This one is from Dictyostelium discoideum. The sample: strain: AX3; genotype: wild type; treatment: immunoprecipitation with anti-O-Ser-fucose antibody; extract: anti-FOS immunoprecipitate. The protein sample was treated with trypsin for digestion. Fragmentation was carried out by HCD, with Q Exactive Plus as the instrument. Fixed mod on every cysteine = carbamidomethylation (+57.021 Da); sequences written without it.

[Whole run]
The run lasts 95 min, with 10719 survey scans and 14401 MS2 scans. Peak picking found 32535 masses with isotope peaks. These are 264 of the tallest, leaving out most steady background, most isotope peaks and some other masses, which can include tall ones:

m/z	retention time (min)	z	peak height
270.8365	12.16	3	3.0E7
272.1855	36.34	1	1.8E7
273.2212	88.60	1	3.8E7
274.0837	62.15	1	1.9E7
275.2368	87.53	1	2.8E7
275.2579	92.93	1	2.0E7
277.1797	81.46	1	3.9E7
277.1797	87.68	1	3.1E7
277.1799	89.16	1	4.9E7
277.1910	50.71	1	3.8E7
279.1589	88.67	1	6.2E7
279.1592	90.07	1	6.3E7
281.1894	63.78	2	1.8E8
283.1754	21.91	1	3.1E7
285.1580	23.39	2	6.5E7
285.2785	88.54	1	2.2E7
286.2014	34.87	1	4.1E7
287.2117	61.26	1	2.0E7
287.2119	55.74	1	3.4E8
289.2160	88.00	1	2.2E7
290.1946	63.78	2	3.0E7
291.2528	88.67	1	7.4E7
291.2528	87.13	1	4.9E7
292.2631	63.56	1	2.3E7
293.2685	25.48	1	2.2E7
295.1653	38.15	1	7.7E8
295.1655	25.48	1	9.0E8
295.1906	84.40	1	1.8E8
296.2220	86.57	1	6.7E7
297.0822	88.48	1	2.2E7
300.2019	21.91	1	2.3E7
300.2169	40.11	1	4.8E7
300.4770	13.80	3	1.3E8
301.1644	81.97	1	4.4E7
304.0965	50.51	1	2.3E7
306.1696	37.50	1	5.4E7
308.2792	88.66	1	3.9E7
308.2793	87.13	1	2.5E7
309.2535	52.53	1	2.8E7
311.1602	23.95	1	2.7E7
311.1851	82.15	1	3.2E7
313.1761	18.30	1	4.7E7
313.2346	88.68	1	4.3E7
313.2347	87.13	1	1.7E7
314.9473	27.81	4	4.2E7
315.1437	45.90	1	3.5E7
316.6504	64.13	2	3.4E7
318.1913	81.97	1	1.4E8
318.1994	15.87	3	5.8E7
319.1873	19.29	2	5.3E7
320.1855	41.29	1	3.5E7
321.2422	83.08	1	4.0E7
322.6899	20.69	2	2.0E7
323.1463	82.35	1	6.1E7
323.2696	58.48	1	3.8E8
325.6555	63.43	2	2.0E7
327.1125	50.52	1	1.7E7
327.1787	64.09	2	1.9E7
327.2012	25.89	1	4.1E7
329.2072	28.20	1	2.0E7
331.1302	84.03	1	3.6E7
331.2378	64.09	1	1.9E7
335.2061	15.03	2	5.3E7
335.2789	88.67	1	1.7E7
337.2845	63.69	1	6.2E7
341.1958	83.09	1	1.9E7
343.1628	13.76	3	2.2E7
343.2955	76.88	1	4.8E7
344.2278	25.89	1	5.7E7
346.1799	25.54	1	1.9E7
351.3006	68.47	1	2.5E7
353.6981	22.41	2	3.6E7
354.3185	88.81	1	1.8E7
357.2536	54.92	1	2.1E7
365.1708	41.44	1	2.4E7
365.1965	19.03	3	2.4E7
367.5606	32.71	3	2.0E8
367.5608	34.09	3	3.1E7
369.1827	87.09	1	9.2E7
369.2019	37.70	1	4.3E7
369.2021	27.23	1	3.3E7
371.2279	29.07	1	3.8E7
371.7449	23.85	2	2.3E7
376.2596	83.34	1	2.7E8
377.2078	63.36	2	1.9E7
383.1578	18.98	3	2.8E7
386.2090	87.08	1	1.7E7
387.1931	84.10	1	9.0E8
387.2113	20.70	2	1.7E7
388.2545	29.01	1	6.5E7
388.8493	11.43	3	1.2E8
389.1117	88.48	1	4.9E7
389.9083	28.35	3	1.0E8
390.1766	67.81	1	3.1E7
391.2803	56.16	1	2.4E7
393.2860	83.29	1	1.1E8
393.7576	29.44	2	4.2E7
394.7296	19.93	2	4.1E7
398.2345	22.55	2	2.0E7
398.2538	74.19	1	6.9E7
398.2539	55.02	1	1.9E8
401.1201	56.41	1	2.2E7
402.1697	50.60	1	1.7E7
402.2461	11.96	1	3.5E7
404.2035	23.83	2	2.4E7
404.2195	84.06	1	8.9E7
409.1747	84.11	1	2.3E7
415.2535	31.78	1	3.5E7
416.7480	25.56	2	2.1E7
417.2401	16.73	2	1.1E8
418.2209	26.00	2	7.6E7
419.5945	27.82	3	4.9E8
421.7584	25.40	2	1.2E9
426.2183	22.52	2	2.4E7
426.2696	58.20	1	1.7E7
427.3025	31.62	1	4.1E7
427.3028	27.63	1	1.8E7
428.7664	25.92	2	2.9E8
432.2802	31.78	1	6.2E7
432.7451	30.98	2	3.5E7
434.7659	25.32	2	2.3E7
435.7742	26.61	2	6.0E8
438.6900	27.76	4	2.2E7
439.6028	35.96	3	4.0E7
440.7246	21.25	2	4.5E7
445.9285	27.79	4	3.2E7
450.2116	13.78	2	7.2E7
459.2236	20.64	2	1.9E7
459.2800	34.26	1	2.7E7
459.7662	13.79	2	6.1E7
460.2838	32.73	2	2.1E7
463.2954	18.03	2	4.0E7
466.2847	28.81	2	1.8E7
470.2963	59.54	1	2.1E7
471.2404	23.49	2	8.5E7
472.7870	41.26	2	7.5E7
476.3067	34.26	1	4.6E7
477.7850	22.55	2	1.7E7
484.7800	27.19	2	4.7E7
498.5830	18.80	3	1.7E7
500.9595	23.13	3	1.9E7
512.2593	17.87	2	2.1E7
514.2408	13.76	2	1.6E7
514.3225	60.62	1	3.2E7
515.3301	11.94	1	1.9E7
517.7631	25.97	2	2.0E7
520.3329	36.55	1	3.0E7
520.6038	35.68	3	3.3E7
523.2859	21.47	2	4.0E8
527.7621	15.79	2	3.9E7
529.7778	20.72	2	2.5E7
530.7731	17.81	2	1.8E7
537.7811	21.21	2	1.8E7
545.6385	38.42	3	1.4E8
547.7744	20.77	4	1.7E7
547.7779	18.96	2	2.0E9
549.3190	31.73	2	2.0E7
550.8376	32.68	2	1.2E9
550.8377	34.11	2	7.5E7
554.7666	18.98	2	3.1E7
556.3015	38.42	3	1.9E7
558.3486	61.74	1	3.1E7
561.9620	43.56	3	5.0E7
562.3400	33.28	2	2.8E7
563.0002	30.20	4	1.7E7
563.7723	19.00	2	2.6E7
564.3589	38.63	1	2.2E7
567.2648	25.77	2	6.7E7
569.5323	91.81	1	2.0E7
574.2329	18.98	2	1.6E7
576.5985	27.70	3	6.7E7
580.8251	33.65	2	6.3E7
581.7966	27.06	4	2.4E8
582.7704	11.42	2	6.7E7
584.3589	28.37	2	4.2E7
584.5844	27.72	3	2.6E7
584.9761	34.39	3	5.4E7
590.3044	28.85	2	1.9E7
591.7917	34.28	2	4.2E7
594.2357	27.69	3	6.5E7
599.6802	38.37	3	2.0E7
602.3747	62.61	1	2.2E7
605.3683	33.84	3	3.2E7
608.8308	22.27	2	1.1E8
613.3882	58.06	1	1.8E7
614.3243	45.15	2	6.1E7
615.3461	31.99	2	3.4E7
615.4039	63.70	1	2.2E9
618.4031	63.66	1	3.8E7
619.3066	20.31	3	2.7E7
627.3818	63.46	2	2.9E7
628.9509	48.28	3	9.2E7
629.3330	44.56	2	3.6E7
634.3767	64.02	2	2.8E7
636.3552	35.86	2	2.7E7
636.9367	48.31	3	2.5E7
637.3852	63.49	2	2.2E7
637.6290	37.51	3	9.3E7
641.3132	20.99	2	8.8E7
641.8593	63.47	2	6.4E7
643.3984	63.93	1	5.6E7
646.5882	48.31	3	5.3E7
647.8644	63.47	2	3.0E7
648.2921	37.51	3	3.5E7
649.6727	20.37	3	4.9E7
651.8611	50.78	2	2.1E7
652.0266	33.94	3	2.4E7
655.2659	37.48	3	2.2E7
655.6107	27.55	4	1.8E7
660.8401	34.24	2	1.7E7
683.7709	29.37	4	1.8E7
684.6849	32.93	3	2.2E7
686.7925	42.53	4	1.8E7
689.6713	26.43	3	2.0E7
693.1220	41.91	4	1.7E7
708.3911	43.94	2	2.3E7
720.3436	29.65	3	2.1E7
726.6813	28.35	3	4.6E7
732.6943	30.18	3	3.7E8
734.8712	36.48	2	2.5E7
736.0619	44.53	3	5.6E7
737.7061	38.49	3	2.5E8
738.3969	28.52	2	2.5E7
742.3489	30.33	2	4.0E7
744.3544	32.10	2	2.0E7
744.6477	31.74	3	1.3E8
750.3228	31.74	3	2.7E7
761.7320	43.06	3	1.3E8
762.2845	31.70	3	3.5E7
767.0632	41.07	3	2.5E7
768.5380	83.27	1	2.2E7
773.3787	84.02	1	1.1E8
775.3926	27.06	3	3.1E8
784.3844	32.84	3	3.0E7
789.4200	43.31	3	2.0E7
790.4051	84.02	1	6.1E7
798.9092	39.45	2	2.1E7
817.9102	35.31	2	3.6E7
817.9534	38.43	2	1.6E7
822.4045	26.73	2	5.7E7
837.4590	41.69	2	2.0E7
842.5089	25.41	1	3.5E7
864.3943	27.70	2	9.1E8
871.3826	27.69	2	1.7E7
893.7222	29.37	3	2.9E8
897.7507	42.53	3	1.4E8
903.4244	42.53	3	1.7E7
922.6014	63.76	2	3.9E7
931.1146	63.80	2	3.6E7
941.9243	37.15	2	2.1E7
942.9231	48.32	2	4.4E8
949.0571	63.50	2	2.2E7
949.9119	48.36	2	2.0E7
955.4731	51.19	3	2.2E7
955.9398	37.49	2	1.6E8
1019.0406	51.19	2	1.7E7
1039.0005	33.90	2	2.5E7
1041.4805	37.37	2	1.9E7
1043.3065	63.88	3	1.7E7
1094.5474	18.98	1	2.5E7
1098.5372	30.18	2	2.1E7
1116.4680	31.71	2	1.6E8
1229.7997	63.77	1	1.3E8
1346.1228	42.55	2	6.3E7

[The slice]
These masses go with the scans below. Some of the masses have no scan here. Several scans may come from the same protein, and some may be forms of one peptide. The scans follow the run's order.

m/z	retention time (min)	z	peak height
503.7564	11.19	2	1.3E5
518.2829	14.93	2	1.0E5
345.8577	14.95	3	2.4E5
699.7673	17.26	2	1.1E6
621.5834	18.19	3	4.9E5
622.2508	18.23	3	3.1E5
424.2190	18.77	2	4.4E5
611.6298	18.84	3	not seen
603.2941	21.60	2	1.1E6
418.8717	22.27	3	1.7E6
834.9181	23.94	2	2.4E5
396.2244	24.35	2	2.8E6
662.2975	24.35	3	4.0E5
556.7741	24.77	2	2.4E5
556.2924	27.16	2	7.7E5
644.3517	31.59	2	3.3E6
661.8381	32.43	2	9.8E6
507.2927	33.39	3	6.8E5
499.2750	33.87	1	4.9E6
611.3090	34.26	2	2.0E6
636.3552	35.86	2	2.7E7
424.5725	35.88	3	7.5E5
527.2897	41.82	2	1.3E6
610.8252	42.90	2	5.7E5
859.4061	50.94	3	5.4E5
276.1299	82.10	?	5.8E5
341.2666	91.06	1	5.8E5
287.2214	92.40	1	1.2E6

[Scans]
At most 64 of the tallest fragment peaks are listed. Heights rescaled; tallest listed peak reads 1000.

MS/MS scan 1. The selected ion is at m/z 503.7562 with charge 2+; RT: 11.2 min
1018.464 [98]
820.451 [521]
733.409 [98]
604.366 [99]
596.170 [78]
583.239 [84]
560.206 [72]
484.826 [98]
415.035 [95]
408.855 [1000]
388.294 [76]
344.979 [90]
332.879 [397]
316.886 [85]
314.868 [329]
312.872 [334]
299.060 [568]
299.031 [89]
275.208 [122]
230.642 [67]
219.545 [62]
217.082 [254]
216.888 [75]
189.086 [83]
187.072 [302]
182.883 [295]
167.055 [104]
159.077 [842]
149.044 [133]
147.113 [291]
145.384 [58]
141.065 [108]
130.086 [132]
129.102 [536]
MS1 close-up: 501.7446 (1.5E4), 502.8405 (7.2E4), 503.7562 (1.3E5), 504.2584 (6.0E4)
Identified fragments: 147.113 = y1, 275.208 = y2, 388.294 = y3, 604.366 = y5, 733.409 = y6, 187.072 = b2, 129.102 = y1-18, 130.086 = y1-17, 159.077 = a2
Best hit: DASETDIKK
Assignment confidence: very likely
Source protein: Heat shock protein (ddj1, Q54VQ1)

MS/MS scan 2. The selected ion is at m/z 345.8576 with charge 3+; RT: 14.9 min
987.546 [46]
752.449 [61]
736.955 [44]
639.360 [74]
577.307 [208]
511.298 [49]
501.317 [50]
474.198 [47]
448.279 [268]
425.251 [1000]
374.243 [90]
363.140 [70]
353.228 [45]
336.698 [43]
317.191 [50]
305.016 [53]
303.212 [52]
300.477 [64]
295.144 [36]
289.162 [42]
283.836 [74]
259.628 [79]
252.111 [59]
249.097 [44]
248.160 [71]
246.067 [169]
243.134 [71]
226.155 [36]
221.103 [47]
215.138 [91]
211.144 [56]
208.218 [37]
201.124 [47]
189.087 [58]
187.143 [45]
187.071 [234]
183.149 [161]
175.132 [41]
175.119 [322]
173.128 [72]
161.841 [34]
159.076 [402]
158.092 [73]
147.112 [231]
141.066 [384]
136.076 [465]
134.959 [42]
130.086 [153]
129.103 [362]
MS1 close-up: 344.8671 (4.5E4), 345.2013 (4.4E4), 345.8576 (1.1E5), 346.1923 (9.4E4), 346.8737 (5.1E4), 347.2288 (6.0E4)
Identified fragments: 147.112 = y1, 374.243 = y3, 511.298 = y4, 639.360 = y5, 752.449 = y6, 425.251 = y7(2+), 283.836 = y7(3+), 187.071 = b2, 129.103 = y1-18, 130.086 = y1-17, 159.076 = a2
Best hit: GEPLQHNLK
Assignment confidence: near certain
Source protein: Heat shock protein (ddj1, Q54VQ1)

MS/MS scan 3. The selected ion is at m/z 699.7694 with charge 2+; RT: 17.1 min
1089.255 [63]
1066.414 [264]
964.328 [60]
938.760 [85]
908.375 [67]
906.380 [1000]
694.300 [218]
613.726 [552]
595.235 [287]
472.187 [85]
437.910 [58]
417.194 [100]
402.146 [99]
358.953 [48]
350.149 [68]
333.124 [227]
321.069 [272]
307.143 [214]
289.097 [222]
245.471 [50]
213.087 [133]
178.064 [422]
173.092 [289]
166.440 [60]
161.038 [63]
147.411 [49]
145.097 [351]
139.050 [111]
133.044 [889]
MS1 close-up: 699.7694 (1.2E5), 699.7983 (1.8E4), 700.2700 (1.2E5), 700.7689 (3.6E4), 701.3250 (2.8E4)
Identified fragments: 307.143 = y2, 595.235 = y4, 694.300 = y5, 906.380 = y7, 1066.414 = y8, 613.726 = y9(2+), 173.092 = b2, 333.124 = b3, 964.328 = b8, 417.194 = y3-18, 145.097 = a2, 213.087 = internal PD, 289.097 = internal CQ, 321.069 = internal CC, 472.187 = internal CPDV, 133.044 = immonium C(cam)
Best hit: TACCPDVCQCK
Assignment confidence: very likely
Source protein: Spore coat protein SP96 (cotA, P14328)

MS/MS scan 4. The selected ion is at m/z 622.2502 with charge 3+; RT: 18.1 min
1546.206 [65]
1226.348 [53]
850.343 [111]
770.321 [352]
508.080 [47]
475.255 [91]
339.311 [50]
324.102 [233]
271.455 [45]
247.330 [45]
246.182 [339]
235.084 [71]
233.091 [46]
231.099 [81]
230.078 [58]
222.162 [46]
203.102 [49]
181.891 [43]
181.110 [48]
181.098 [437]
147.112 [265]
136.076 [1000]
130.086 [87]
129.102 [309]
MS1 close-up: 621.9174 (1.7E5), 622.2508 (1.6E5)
Identified fragments: 147.112 = y1, 246.182 = y2, 181.110 = y3(2+), 475.255 = y5, 770.321 = y14(2+), 850.343 = y15(2+), 324.102 = b2, 129.102 = y1-18, 130.086 = y1-17, 203.102 = internal TE-28, 230.078 = internal DN, 231.099 = internal TE, 136.076 = immonium Y
Best hit: YCTEMKDNCGEGGDVK via the M+2 peak
Assignment confidence: very likely
Source protein: Spore coat protein SP96 (cotA, P14328)

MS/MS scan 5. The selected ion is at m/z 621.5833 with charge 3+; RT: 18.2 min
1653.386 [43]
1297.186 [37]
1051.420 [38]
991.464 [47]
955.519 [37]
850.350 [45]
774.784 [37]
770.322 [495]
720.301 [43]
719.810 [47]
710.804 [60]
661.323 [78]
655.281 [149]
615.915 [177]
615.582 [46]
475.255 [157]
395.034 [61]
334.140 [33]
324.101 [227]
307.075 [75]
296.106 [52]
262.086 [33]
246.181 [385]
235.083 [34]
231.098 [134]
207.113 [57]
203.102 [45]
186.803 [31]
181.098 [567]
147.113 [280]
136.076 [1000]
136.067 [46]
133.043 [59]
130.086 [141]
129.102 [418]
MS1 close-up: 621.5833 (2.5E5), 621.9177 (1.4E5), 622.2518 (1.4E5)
Identified fragments: 147.113 = y1, 246.181 = y2, 475.255 = y5, 661.323 = y7, 655.281 = y12(2+), 719.810 = y13(2+), 770.322 = y14(2+), 850.350 = y15(2+), 324.101 = b2, 129.102 = y1-18, 130.086 = y1-17, 710.804 = y13-18(2+), 296.106 = a2, 615.582 = prec-18(3+), 615.915 = prec-17(3+), 203.102 = internal TE-28, 231.098 = internal TE, 262.086 = internal CT, 133.043 = immonium C(cam), 136.076 = immonium Y
Best hit: YCTEMKDNCGEGGDVK
Assignment confidence: near certain
Source protein: Spore coat protein SP96 (cotA, P14328)

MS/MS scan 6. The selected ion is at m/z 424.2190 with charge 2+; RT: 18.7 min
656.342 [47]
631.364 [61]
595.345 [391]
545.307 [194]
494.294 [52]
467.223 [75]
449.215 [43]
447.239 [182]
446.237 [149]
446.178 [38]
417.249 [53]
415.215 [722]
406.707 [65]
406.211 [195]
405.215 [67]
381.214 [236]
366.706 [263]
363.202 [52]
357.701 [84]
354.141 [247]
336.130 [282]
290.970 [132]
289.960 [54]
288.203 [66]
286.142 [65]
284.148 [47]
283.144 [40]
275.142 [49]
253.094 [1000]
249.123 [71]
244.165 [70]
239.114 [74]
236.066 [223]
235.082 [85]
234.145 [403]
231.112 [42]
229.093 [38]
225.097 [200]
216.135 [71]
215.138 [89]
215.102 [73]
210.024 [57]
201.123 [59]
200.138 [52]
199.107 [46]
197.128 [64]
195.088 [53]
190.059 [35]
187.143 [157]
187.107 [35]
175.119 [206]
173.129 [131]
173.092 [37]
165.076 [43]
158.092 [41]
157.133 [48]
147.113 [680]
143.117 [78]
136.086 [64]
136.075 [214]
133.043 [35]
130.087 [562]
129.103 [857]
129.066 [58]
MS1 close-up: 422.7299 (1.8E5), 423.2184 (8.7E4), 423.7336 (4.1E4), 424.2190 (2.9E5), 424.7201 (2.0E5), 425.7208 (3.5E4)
Identified fragments: 147.113 = y1, 234.145 = y2, 381.214 = y3, 494.294 = y4, 595.345 = y5, 366.706 = y6(2+), 253.094 = b2, 354.141 = b3, 467.223 = b4, 129.103 = y1-18, 130.087 = y1-17, 216.135 = y2-18, 363.202 = y3-18, 357.701 = y6-18(2+), 235.082 = b2-18, 336.130 = b3-18, 449.215 = b4-18, 225.097 = a2, 415.215 = prec-18(2+), 187.143 = internal TI-28, 197.128 = internal TI-18, 215.138 = internal TI, 239.114 = internal HT
Best hit: DHTIFSK
Assignment confidence: near certain
Source protein: Large ribosomal subunit protein bL27m (mrpl27, Q54XK0)

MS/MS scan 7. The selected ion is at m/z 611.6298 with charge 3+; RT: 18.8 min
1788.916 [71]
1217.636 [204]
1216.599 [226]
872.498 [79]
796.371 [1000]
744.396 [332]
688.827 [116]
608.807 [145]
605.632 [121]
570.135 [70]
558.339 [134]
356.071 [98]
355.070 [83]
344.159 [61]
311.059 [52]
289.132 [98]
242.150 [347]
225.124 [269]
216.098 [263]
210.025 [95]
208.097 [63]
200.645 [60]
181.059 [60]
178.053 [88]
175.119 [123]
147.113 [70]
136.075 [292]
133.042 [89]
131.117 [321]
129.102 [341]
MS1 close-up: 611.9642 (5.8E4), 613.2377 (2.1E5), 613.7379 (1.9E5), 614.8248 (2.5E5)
Identified fragments: 175.119 = y1, 558.339 = y5, 744.396 = y7, 872.498 = y8, 1216.599 = y11, 608.807 = y11(2+), 688.827 = y12(2+), 796.371 = y14(2+), 242.150 = b2, 225.124 = b2-17, 605.632 = prec-18(3+), 216.098 = internal QS, 289.132 = internal CK, 344.159 = internal QSQ, 133.042 = immonium C(cam)
Best hit: LQSQCPSCKGEGNVIR
Assignment confidence: very likely
Source protein: Heat shock protein (ddj1, Q54VQ1)

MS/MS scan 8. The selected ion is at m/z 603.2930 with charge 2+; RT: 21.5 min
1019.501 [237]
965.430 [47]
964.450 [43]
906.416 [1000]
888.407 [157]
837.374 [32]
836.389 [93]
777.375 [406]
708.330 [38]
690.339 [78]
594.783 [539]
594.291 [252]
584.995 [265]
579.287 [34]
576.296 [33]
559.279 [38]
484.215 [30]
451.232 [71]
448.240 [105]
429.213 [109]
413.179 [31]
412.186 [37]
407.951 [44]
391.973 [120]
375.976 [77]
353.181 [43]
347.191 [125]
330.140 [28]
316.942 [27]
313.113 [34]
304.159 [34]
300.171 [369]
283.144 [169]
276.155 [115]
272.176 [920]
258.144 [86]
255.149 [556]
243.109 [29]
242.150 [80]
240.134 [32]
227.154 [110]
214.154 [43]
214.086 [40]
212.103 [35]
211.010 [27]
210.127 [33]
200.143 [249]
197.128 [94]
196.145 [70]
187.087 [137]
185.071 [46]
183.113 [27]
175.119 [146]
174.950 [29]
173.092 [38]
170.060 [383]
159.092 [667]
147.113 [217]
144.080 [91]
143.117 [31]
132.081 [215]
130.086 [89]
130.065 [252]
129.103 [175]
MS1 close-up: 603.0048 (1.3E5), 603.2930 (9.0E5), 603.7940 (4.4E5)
Identified fragments: 147.113 = y1, 276.155 = y2, 347.191 = y3, 448.240 = y4, 576.296 = y5, 690.339 = y6, 777.375 = y7, 906.416 = y8, 1019.501 = y9, 300.171 = b2, 429.213 = b3, 129.103 = y1-18, 130.086 = y1-17, 258.144 = y2-18, 888.407 = y8-18, 272.176 = a2, 594.291 = prec-18(2+), 594.783 = prec-17(2+), 173.092 = internal TA, 243.109 = internal NQ, 330.140 = internal SNQ, 159.092 = immonium W
Best hit: WLESNQTAEK
Assignment confidence: near certain
Source protein: Heat shock cognate 70 kDa protein 1 (hspB, P36415)

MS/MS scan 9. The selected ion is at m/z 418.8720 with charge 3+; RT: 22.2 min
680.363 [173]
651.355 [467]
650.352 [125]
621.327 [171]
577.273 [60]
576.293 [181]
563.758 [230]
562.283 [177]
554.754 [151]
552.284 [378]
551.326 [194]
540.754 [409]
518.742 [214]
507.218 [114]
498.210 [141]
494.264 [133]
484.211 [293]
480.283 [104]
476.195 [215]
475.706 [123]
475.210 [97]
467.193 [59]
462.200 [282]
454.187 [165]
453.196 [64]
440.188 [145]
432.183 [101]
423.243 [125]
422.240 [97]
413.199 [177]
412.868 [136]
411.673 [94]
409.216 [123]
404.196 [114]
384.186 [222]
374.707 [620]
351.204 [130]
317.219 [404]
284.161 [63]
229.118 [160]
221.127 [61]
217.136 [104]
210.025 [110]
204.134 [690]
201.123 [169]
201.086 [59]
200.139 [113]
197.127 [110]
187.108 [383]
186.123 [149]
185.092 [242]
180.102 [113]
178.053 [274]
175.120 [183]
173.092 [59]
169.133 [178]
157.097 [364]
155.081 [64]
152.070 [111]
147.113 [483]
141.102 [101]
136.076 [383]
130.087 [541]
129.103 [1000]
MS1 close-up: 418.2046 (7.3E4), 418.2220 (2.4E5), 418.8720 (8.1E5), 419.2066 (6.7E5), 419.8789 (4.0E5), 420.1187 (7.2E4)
Identified fragments: -
Best hit: no confident match

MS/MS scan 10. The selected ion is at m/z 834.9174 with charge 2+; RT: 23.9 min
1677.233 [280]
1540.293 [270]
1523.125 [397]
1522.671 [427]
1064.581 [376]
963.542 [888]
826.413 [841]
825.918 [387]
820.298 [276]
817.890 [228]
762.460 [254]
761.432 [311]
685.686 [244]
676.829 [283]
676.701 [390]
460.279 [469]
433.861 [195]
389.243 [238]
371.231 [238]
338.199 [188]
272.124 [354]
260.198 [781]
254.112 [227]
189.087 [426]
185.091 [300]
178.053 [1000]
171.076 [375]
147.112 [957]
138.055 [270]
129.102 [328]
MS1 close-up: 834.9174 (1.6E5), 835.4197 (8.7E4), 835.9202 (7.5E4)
Identified fragments: 147.112 = y1, 260.198 = y2, 389.243 = y3, 460.279 = y4, 761.432 = y7, 963.542 = y9, 1064.581 = y10, 189.087 = b2, 129.102 = y1-18, 371.231 = y3-18, 171.076 = b2-18, 272.124 = b3-18, 825.918 = prec-18(2+), 826.413 = prec-17(2+)
Best hit: STTSNNTTTTTVAELK
Assignment confidence: near certain
Source protein: Rhodanese domain-containing protein (DDB_G0285079, Q54NS5)

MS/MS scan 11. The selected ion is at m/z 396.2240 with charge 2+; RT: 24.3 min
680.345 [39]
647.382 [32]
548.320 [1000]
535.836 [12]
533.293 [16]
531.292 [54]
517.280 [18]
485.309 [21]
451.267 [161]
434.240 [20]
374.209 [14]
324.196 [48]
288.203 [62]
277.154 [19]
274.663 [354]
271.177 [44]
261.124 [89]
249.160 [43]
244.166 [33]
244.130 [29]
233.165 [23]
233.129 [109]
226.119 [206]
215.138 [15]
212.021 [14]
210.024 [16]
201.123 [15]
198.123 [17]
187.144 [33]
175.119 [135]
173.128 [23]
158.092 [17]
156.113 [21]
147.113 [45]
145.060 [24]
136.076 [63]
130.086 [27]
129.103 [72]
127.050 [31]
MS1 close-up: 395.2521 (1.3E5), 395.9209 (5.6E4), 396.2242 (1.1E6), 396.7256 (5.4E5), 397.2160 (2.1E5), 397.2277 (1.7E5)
Identified fragments: 175.119 = y1, 288.203 = y2, 451.267 = y3, 548.320 = y4, 274.663 = y4(2+), 647.382 = y5, 324.196 = y5(2+), 145.060 = b2, 244.130 = b3, 158.092 = y1-17, 271.177 = y2-17, 434.240 = y3-17, 531.292 = y4-17, 127.050 = b2-18, 226.119 = b3-18, 233.129 = internal PY-28, 249.160 = internal YI-28, 261.124 = internal PY, 277.154 = internal YI, 374.209 = internal PYI, 136.076 = immonium Y
Best hit: GSVPYIR
Assignment confidence: near certain
Source protein: Small ribosomal subunit protein eS26 (rps26, Q54TL8)

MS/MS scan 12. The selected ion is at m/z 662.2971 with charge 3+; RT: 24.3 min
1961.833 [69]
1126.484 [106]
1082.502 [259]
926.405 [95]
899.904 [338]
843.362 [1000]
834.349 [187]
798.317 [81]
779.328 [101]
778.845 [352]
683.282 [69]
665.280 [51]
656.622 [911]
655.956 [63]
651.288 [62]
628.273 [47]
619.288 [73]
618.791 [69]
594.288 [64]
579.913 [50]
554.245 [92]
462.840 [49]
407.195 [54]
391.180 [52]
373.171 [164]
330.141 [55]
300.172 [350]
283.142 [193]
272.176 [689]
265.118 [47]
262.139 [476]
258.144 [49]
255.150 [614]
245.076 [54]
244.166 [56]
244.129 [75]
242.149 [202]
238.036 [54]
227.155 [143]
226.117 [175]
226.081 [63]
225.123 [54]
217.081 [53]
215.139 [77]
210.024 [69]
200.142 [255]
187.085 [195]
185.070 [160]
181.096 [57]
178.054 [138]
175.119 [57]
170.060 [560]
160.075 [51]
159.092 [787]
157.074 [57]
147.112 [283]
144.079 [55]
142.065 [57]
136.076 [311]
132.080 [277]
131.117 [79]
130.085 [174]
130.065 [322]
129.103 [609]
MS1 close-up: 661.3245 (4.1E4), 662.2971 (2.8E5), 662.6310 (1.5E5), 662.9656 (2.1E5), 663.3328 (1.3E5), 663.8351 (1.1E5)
Against scan 8, this peptide measures about 779.30 Da heavier. Shared peaks include that scan's b2 and y1. Shifted by that mass: scan 8's y3 to 1126.484 (y9 here).
Identified fragments: 147.112 = y1, 262.139 = y2, 391.180 = y3, 554.245 = y4, 683.282 = y5, 798.317 = y6, 926.405 = y7, 1126.484 = y9, 778.845 = y13(2+), 843.362 = y14(2+), 899.904 = y15(2+), 300.172 = b2, 594.288 = b10(2+), 129.103 = y1-18, 130.085 = y1-17, 244.129 = y2-18, 373.171 = y3-18, 665.280 = y5-18, 834.349 = y14-18(2+), 272.176 = a2, 656.622 = prec-17(3+), 217.081 = internal ES, 245.076 = internal DE, 258.144 = internal EK, 330.141 = internal SNQ, 136.076 = immonium Y, 159.092 = immonium W
Best hit: WLESNQTAEKDEYEDK
Assignment confidence: near certain
Source protein: Heat shock cognate 70 kDa protein 1 (hspB, P36415)

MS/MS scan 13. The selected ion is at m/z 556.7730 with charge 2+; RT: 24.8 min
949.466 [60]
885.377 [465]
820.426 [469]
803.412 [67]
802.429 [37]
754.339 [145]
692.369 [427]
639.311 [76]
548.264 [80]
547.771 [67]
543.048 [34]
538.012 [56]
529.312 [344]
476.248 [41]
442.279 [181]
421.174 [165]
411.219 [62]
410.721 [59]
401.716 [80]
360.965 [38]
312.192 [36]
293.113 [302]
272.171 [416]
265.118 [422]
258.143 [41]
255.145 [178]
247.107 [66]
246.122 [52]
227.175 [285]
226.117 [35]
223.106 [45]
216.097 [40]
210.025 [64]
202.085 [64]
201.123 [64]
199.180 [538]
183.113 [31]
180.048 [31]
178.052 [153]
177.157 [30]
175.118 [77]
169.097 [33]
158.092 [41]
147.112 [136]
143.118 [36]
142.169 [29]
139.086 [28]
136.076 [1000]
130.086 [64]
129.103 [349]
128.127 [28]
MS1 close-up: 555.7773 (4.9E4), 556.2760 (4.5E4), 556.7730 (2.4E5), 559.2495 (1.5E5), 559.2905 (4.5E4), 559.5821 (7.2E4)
Identified fragments: 175.118 = y1, 272.171 = y2, 442.279 = y4, 529.312 = y5, 692.369 = y6, 820.426 = y7, 410.721 = y7(2+), 949.466 = y8, 293.113 = b2, 421.174 = b3, 158.092 = y1-17, 255.145 = y2-17, 802.429 = y7-18, 803.412 = y7-17, 401.716 = y7-18(2+), 265.118 = a2, 547.771 = prec-18(2+), 548.264 = prec-17(2+), 258.143 = internal SGI, 136.076 = immonium Y, 411.219 = y7(2+) M+1
Best hit: YEQYSGIPR
Assignment confidence: near certain
Source protein: Rhodanese domain-containing protein (DDB_G0285079, Q54NS5)

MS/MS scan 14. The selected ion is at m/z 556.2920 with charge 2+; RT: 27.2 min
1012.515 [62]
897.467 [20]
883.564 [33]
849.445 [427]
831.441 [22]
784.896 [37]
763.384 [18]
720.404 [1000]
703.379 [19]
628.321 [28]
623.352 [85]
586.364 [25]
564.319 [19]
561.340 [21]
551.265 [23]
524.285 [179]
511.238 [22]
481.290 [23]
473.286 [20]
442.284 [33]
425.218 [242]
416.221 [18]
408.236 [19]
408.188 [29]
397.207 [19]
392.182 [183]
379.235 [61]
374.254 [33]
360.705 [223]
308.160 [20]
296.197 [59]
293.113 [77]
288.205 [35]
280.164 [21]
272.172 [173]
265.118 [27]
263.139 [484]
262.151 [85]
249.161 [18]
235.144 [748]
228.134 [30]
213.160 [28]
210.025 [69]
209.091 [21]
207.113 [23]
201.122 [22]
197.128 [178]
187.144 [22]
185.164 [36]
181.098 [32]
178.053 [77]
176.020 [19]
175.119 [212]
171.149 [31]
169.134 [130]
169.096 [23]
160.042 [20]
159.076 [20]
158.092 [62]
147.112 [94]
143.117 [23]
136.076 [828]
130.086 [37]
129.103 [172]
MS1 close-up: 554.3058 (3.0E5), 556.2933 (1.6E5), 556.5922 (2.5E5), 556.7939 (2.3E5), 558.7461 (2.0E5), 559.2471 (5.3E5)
Identified fragments: 175.119 = y1, 262.151 = y2, 425.218 = y3, 524.285 = y4, 623.352 = y5, 720.404 = y6, 360.705 = y6(2+), 849.445 = y7, 1012.515 = y8, 263.139 = b2, 392.182 = b3, 158.092 = y1-17, 408.188 = y3-17, 703.379 = y6-17, 831.441 = y7-18, 416.221 = y7-18(2+), 235.144 = a2, 169.134 = internal PV-28, 197.128 = internal PV, 265.118 = internal YE-28, 293.113 = internal YE, 296.197 = internal PVV, 136.076 = immonium Y
Best hit: VYEPVVYSR
Assignment confidence: near certain
Source protein: putative uncharacterized GPI-anchored protein DDB_G0275411 (DDB_G0275411, Q553T1)

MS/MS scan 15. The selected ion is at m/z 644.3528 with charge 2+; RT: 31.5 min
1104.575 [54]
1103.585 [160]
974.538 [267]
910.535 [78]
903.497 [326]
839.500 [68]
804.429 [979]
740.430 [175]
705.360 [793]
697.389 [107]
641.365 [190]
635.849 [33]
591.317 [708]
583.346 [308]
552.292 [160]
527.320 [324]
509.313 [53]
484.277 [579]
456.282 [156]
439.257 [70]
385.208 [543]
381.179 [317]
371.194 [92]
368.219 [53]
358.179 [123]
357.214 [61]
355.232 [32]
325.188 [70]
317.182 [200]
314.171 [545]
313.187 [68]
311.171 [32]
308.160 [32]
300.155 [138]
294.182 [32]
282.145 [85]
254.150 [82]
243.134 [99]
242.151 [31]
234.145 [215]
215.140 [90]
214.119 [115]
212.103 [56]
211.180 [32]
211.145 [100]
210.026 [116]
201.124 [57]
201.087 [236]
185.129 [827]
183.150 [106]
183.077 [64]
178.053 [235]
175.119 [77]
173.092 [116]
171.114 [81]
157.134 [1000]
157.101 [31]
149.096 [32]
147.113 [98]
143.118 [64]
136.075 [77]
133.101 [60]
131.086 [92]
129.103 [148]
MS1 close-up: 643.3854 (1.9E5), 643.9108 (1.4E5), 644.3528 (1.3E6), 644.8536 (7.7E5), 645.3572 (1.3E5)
Identified fragments: 147.113 = y1, 234.145 = y2, 381.179 = y3, 591.317 = y5, 705.360 = y6, 804.429 = y7, 903.497 = y8, 974.538 = y9, 1103.585 = y10, 552.292 = y10(2+), 185.129 = b2, 314.171 = b3, 385.208 = b4, 484.277 = b5, 583.346 = b6, 697.389 = b7, 129.103 = y1-18, 317.182 = y3-64, 527.320 = y5-64, 641.365 = y6-64, 740.430 = y7-64, 839.500 = y8-64, 910.535 = y9-64, 157.134 = a2, 357.214 = a4, 456.282 = a5, 143.118 = internal AV-28, 171.114 = internal AV, 173.092 = internal EA-28, 183.077 = internal EA-18, 183.150 = internal PI-28, 201.087 = internal EA, 211.145 = internal PI, 212.103 = internal NP, 214.119 = internal VN, 215.140 = internal LE-28, 243.134 = internal LE, 282.145 = internal EAV-18, 300.155 = internal EAV, 311.171 = internal VNP, 313.187 = internal VVN, 325.188 = internal NPI, 358.179 = internal PIM(ox)
Best hit: ALEAVVNPIM(ox)SK
Assignment confidence: near certain
Source protein: Heat shock cognate 70 kDa protein 1 (hspB, P36415)

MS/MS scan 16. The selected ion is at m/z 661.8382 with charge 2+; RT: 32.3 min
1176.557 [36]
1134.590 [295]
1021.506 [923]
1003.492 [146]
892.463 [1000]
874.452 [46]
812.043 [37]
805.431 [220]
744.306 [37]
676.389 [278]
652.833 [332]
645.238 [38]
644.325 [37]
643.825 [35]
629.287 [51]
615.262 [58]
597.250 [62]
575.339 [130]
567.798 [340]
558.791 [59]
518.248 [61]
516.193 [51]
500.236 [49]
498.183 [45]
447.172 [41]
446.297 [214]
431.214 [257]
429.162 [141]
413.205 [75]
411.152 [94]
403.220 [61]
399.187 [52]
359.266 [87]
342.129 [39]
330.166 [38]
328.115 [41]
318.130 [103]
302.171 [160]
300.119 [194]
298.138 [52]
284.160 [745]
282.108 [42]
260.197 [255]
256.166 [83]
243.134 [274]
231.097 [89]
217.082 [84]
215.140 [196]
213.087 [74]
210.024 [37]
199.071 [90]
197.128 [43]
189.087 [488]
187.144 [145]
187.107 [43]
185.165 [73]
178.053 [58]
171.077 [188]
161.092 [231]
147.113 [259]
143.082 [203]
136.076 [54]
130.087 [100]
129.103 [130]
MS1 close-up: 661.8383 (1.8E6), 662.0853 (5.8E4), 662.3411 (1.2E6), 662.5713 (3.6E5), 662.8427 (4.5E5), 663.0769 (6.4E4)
Identified fragments: 147.113 = y1, 260.197 = y2, 359.266 = y3, 446.297 = y4, 575.339 = y5, 676.389 = y6, 805.431 = y7, 403.220 = y7(2+), 892.463 = y8, 1021.506 = y9, 1134.590 = y10, 567.798 = y10(2+), 189.087 = b2, 302.171 = b3, 431.214 = b4, 518.248 = b5, 1176.557 = b11, 129.103 = y1-18, 130.087 = y1-17, 874.452 = y8-18, 1003.492 = y9-18, 558.791 = y10-18(2+), 171.077 = b2-18, 284.160 = b3-18, 413.205 = b4-18, 500.236 = b5-18, 161.092 = a2, 652.833 = prec-18(2+), 187.107 = internal SV, 187.144 = internal TI-28, 197.128 = internal TI-18, 199.071 = internal ES-18, 213.087 = internal ET-18, 215.140 = internal TI, 217.082 = internal ES, 231.097 = internal ET, 243.134 = internal IE, 300.119 = internal SET-18, 318.130 = internal SET, 330.166 = internal IES, 447.172 = internal ESET
Best hit: STIESETESVLK
Assignment confidence: near certain
Source protein: Heat shock cognate 70 kDa protein 1 (hspB, P36415)

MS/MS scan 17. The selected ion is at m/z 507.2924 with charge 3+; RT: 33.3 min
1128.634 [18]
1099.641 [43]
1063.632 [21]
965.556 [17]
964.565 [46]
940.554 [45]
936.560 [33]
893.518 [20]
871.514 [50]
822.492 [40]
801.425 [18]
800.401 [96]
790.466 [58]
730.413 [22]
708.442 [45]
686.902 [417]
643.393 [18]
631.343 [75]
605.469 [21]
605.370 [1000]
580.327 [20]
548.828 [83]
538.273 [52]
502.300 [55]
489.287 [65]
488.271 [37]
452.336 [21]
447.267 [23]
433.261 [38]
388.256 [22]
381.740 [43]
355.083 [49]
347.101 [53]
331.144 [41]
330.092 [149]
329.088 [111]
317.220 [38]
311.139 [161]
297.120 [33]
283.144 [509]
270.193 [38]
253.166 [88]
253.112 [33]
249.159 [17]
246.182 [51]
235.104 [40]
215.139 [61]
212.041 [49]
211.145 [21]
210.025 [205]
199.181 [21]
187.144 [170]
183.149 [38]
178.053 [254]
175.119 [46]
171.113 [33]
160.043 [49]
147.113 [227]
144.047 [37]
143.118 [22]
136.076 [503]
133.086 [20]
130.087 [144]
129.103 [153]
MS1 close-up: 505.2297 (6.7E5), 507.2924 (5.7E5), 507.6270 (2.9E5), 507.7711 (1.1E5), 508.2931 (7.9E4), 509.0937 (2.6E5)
Identified fragments: 147.113 = y1, 246.182 = y2, 317.220 = y3, 388.256 = y4, 502.300 = y5, 631.343 = y6, 730.413 = y7, 940.554 = y9, 548.828 = y10(2+), 605.370 = y11(2+), 686.902 = y12(2+), 311.139 = b2, 580.327 = b4, 790.466 = b6, 129.103 = y1-18, 130.087 = y1-17, 871.514 = b7-18, 283.144 = a2, 143.118 = internal AV-28, 171.113 = internal AV, 183.149 = internal PI-28, 211.145 = internal PI, 270.193 = internal IR, 136.076 = immonium Y
Best hit: FYIRPIVENAAVK
Assignment confidence: near certain
Source protein: Small ribosomal subunit protein eS26 (rps26, Q54TL8)

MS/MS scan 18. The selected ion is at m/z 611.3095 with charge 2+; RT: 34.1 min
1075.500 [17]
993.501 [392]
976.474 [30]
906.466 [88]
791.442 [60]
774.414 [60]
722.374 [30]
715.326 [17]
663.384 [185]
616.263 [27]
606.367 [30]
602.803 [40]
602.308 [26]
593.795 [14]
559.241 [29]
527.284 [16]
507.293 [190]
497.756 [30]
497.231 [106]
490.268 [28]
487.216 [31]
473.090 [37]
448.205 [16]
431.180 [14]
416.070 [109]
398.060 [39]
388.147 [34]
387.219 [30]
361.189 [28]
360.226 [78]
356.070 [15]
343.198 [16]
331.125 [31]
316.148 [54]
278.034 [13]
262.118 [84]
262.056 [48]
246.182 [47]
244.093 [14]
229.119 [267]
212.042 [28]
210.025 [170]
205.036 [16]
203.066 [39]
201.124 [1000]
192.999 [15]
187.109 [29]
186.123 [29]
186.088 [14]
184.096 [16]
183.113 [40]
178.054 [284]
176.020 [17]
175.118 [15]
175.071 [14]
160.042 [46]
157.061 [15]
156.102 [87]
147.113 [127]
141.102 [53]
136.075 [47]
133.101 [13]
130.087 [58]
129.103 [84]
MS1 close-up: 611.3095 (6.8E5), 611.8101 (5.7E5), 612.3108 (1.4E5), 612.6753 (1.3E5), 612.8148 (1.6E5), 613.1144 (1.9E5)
Identified fragments: 147.113 = y1, 246.182 = y2, 360.226 = y3, 507.293 = y4, 606.367 = y5, 663.384 = y6, 791.442 = y7, 906.466 = y8, 993.501 = y9, 229.119 = b2, 316.148 = b3, 431.180 = b4, 559.241 = b5, 616.263 = b6, 715.326 = b7, 1075.500 = b10, 129.103 = y1-18, 130.087 = y1-17, 343.198 = y3-17, 490.268 = y4-17, 774.414 = y7-17, 976.474 = y9-17, 201.124 = a2, 602.308 = prec-18(2+), 602.803 = prec-17(2+), 175.071 = internal SD-28, 186.088 = internal QG, 203.066 = internal SD, 244.093 = internal DQ, 262.118 = internal FN, 331.125 = internal SDQ, 361.189 = internal VFN, 388.147 = internal SDQG
Best hit: DISDQGVFNVK
Assignment confidence: near certain
Source protein: Small ribosomal subunit protein eS26 (rps26, Q54TL8)

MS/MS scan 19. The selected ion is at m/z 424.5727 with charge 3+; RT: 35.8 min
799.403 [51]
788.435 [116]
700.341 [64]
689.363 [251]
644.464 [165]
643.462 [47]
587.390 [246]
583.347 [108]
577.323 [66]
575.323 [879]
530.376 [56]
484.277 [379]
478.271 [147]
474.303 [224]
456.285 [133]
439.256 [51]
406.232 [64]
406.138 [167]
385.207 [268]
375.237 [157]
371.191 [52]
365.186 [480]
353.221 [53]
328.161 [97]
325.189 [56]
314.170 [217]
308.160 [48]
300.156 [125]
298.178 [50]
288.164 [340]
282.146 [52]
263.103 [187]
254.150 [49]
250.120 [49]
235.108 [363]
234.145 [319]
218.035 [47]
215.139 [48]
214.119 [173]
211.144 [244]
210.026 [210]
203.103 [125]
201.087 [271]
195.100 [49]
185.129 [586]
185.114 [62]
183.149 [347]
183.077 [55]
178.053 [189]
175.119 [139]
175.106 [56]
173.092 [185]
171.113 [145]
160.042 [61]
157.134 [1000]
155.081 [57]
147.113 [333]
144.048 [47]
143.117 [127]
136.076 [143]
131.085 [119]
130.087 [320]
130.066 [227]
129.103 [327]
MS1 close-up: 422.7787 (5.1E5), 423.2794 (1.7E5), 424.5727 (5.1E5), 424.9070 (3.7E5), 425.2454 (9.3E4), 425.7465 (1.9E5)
Relative to scan 15, this peptide measures about 15.99 Da lighter. Recurring here: that scan's b2, b3, b4, b5, b6, y1 and y2. Shifted by that mass: that scan's y3 to 365.186, y5 to 575.323, y6 to 689.363, y7 to 788.435.
Identified fragments: 147.113 = y1, 234.145 = y2, 365.186 = y3, 478.271 = y4, 575.323 = y5, 288.164 = y5(2+), 689.363 = y6, 788.435 = y7, 185.129 = b2, 314.170 = b3, 385.207 = b4, 484.277 = b5, 583.347 = b6, 129.103 = y1-18, 130.087 = y1-17, 157.134 = a2, 456.285 = a5, 143.117 = internal AV-28, 171.113 = internal AV, 173.092 = internal EA-28, 183.077 = internal EA-18, 183.149 = internal PI-28, 201.087 = internal EA, 211.144 = internal PI, 214.119 = internal VN, 282.146 = internal EAV-18, 300.156 = internal EAV, 325.189 = internal NPI
Best hit: ALEAVVNPIMSK
Assignment confidence: near certain
Source protein: Heat shock cognate 70 kDa protein 1 (hspB, P36415)

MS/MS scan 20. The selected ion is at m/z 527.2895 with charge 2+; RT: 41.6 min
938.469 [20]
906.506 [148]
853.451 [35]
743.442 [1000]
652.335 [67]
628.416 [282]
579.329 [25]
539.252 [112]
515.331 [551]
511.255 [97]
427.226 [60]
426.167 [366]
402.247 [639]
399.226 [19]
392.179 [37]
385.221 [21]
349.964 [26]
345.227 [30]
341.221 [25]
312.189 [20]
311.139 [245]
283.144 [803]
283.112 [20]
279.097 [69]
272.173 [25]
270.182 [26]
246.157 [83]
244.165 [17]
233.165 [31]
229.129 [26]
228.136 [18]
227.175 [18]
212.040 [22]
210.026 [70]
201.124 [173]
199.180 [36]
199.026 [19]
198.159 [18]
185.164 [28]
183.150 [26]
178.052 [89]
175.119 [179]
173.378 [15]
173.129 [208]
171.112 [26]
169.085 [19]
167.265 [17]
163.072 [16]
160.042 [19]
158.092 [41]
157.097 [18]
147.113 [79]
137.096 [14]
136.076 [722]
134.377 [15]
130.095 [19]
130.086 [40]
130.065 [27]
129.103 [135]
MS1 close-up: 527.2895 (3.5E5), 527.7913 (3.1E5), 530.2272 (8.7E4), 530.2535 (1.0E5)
Identified fragments: 175.119 = y1, 246.157 = y2, 345.227 = y3, 402.247 = y4, 515.331 = y5, 628.416 = y6, 743.442 = y7, 906.506 = y8, 311.139 = b2, 426.167 = b3, 539.252 = b4, 652.335 = b5, 158.092 = y1-17, 229.129 = y2-17, 385.221 = y4-17, 283.144 = a2, 511.255 = a4, 129.103 = internal GV-28, 157.097 = internal GV, 171.112 = internal LG, 199.180 = internal IL-28, 227.175 = internal IL, 228.136 = internal GVA, 270.182 = internal LGV, 279.097 = internal YD, 341.221 = internal LGVA, 399.226 = internal DILG, 136.076 = immonium Y
Best hit: FYDILGVAR
Assignment confidence: near certain
Source protein: Heat shock protein (ddj1, Q54VQ1)

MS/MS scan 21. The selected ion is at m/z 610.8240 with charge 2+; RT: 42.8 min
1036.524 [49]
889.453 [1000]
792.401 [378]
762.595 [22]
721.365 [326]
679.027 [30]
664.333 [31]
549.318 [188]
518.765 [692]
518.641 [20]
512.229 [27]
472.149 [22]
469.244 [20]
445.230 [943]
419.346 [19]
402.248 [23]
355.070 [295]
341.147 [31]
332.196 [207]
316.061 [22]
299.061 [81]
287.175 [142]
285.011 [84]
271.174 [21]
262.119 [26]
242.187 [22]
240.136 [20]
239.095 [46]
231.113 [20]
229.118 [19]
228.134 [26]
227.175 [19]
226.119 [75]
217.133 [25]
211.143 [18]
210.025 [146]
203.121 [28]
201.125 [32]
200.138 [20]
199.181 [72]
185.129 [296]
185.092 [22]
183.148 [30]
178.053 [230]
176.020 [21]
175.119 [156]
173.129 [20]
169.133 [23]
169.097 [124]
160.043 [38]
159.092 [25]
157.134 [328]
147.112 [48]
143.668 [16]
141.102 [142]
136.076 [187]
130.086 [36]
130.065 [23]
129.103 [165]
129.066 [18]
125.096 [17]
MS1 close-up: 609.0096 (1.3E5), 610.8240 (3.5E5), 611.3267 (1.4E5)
Identified fragments: 175.119 = y1, 402.248 = y3, 549.318 = y4, 721.365 = y6, 792.401 = y7, 889.453 = y8, 445.230 = y8(2+), 1036.524 = y9, 518.765 = y9(2+), 185.129 = b2, 332.196 = b3, 271.174 = y2-17, 157.134 = a2, 129.066 = internal AG, 141.102 = internal PA-28, 169.097 = internal PA, 200.138 = internal NI-28, 226.119 = internal PAG, 228.134 = internal NI, 262.119 = internal FN, 341.147 = internal PAGD
Best hit: ALFPAGDFNIR
Assignment confidence: near certain
Source protein: putative uncharacterized GPI-anchored protein DDB_G0275411 (DDB_G0275411, Q553T1)

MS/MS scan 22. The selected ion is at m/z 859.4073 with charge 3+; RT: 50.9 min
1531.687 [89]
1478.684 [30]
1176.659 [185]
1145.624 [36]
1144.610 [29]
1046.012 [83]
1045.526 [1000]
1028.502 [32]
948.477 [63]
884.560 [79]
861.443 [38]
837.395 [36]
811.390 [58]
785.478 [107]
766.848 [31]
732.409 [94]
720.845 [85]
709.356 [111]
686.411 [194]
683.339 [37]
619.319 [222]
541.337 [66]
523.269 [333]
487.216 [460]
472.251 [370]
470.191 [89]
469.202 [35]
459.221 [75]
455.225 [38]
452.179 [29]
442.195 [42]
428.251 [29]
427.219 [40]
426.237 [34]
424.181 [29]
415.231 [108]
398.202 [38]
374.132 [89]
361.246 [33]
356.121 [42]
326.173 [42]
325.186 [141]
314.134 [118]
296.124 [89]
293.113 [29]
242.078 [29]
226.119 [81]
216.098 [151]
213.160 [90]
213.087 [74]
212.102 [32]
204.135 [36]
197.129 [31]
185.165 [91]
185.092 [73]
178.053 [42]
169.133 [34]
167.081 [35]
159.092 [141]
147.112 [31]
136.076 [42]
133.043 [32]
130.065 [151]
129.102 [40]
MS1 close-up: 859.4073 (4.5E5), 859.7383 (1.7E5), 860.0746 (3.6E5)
Identified fragments: 147.112 = y1, 204.135 = y2, 415.231 = y4, 472.251 = y5, 619.319 = y6, 732.409 = y7, 861.443 = y8, 948.477 = y9, 1045.526 = y10, 523.269 = y10(2+), 1144.610 = y11, 1478.684 = y14, 374.132 = b4, 487.216 = b5, 683.339 = b7, 811.390 = b8, 1531.687 = b14, 129.102 = y1-18, 398.202 = y4-17, 455.225 = y5-17, 1028.502 = y10-17, 242.078 = b3-18, 356.121 = b4-18, 469.202 = b5-18, 470.191 = b5-17, 459.221 = a5, 167.081 = internal PS-18, 169.133 = internal PV-28, 185.092 = internal PS, 197.129 = internal PV, 212.102 = internal PN, 296.124 = internal PSE-18, 314.134 = internal PSE, 325.186 = internal NLP, 426.237 = internal PVQT, 427.219 = internal PSEL, 133.043 = immonium C(cam), 159.092 = immonium W
Best hit: DGSNLPVQTWSSCVPSELFGPNGK
Assignment confidence: near certain
Source protein: Spore coat protein SP96 (cotA, P14328)

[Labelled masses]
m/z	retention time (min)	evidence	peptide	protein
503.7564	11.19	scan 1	DASETDIKK	ddj1
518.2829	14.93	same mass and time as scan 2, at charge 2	GEPLQHNLK	ddj1
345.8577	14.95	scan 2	GEPLQHNLK	ddj1
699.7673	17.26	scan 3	TACCPDVCQCK	cotA
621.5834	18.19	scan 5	YCTEMKDNCGEGGDVK	cotA
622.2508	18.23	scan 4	YCTEMKDNCGEGGDVK via the M+2 peak	cotA
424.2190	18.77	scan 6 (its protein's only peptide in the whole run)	DHTIFSK	mrpl27 (rests on one peptide)
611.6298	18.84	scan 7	LQSQCPSCKGEGNVIR	ddj1
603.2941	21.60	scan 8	WLESNQTAEK	hspB
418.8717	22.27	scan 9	no label	-
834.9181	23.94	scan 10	STTSNNTTTTTVAELK	Rhodanese domain-containing protein (Q54NS5)
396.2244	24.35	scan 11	GSVPYIR	rps26
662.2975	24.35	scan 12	WLESNQTAEKDEYEDK	hspB
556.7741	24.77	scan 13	YEQYSGIPR	Rhodanese domain-containing protein (Q54NS5)
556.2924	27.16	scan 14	VYEPVVYSR	DDB_G0275411
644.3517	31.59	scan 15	ALEAVVNPIM(ox)SK	hspB
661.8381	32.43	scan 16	STIESETESVLK	hspB
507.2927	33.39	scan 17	FYIRPIVENAAVK	rps26
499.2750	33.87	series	probably an ethoxylated polymer, one of a series 44.026 Da apart in neutral mass	-
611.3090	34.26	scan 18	DISDQGVFNVK	rps26
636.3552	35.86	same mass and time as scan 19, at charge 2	ALEAVVNPIMSK	hspB
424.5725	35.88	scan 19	ALEAVVNPIMSK	hspB
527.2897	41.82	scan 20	FYDILGVAR	ddj1
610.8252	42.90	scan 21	ALFPAGDFNIR	DDB_G0275411
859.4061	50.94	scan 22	DGSNLPVQTWSSCVPSELFGPNGK	cotA
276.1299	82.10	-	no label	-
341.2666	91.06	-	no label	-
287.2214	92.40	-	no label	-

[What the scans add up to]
- Scans 1, 2, 7 and 20: 4 peptides of Heat shock protein (ddj1, Q54VQ1). These scans cover residues 6-23, 110-118 and 180-195 of its 411 residues.
- Scans 3, 4, 5 and 22: 3 peptides of Spore coat protein SP96 (cotA, P14328). These scans cover residues 50-65, 69-92 and 126-136 of its 600 residues.
- Scans 8, 12, 15, 16 and 19: 4 peptides of Heat shock cognate 70 kDa protein 1 (hspB, P36415). These scans cover residues 566-593 and 596-607 of its 640 residues.
- Scans 10 and 13: 2 peptides of Rhodanese domain-containing protein (DDB_G0285079, Q54NS5). These scans cover residues 35-50 and 83-91 of its 200 residues.
- Scans 11, 17 and 18: 3 peptides of Small ribosomal subunit protein eS26 (rps26, Q54TL8). These scans cover residues 16-22 and 39-62 of its 112 residues.
- Scans 14 and 21: 2 peptides of putative uncharacterized GPI-anchored protein DDB_G0275411 (DDB_G0275411, Q553T1). These scans cover residues 150-158 and 194-204 of its 344 residues.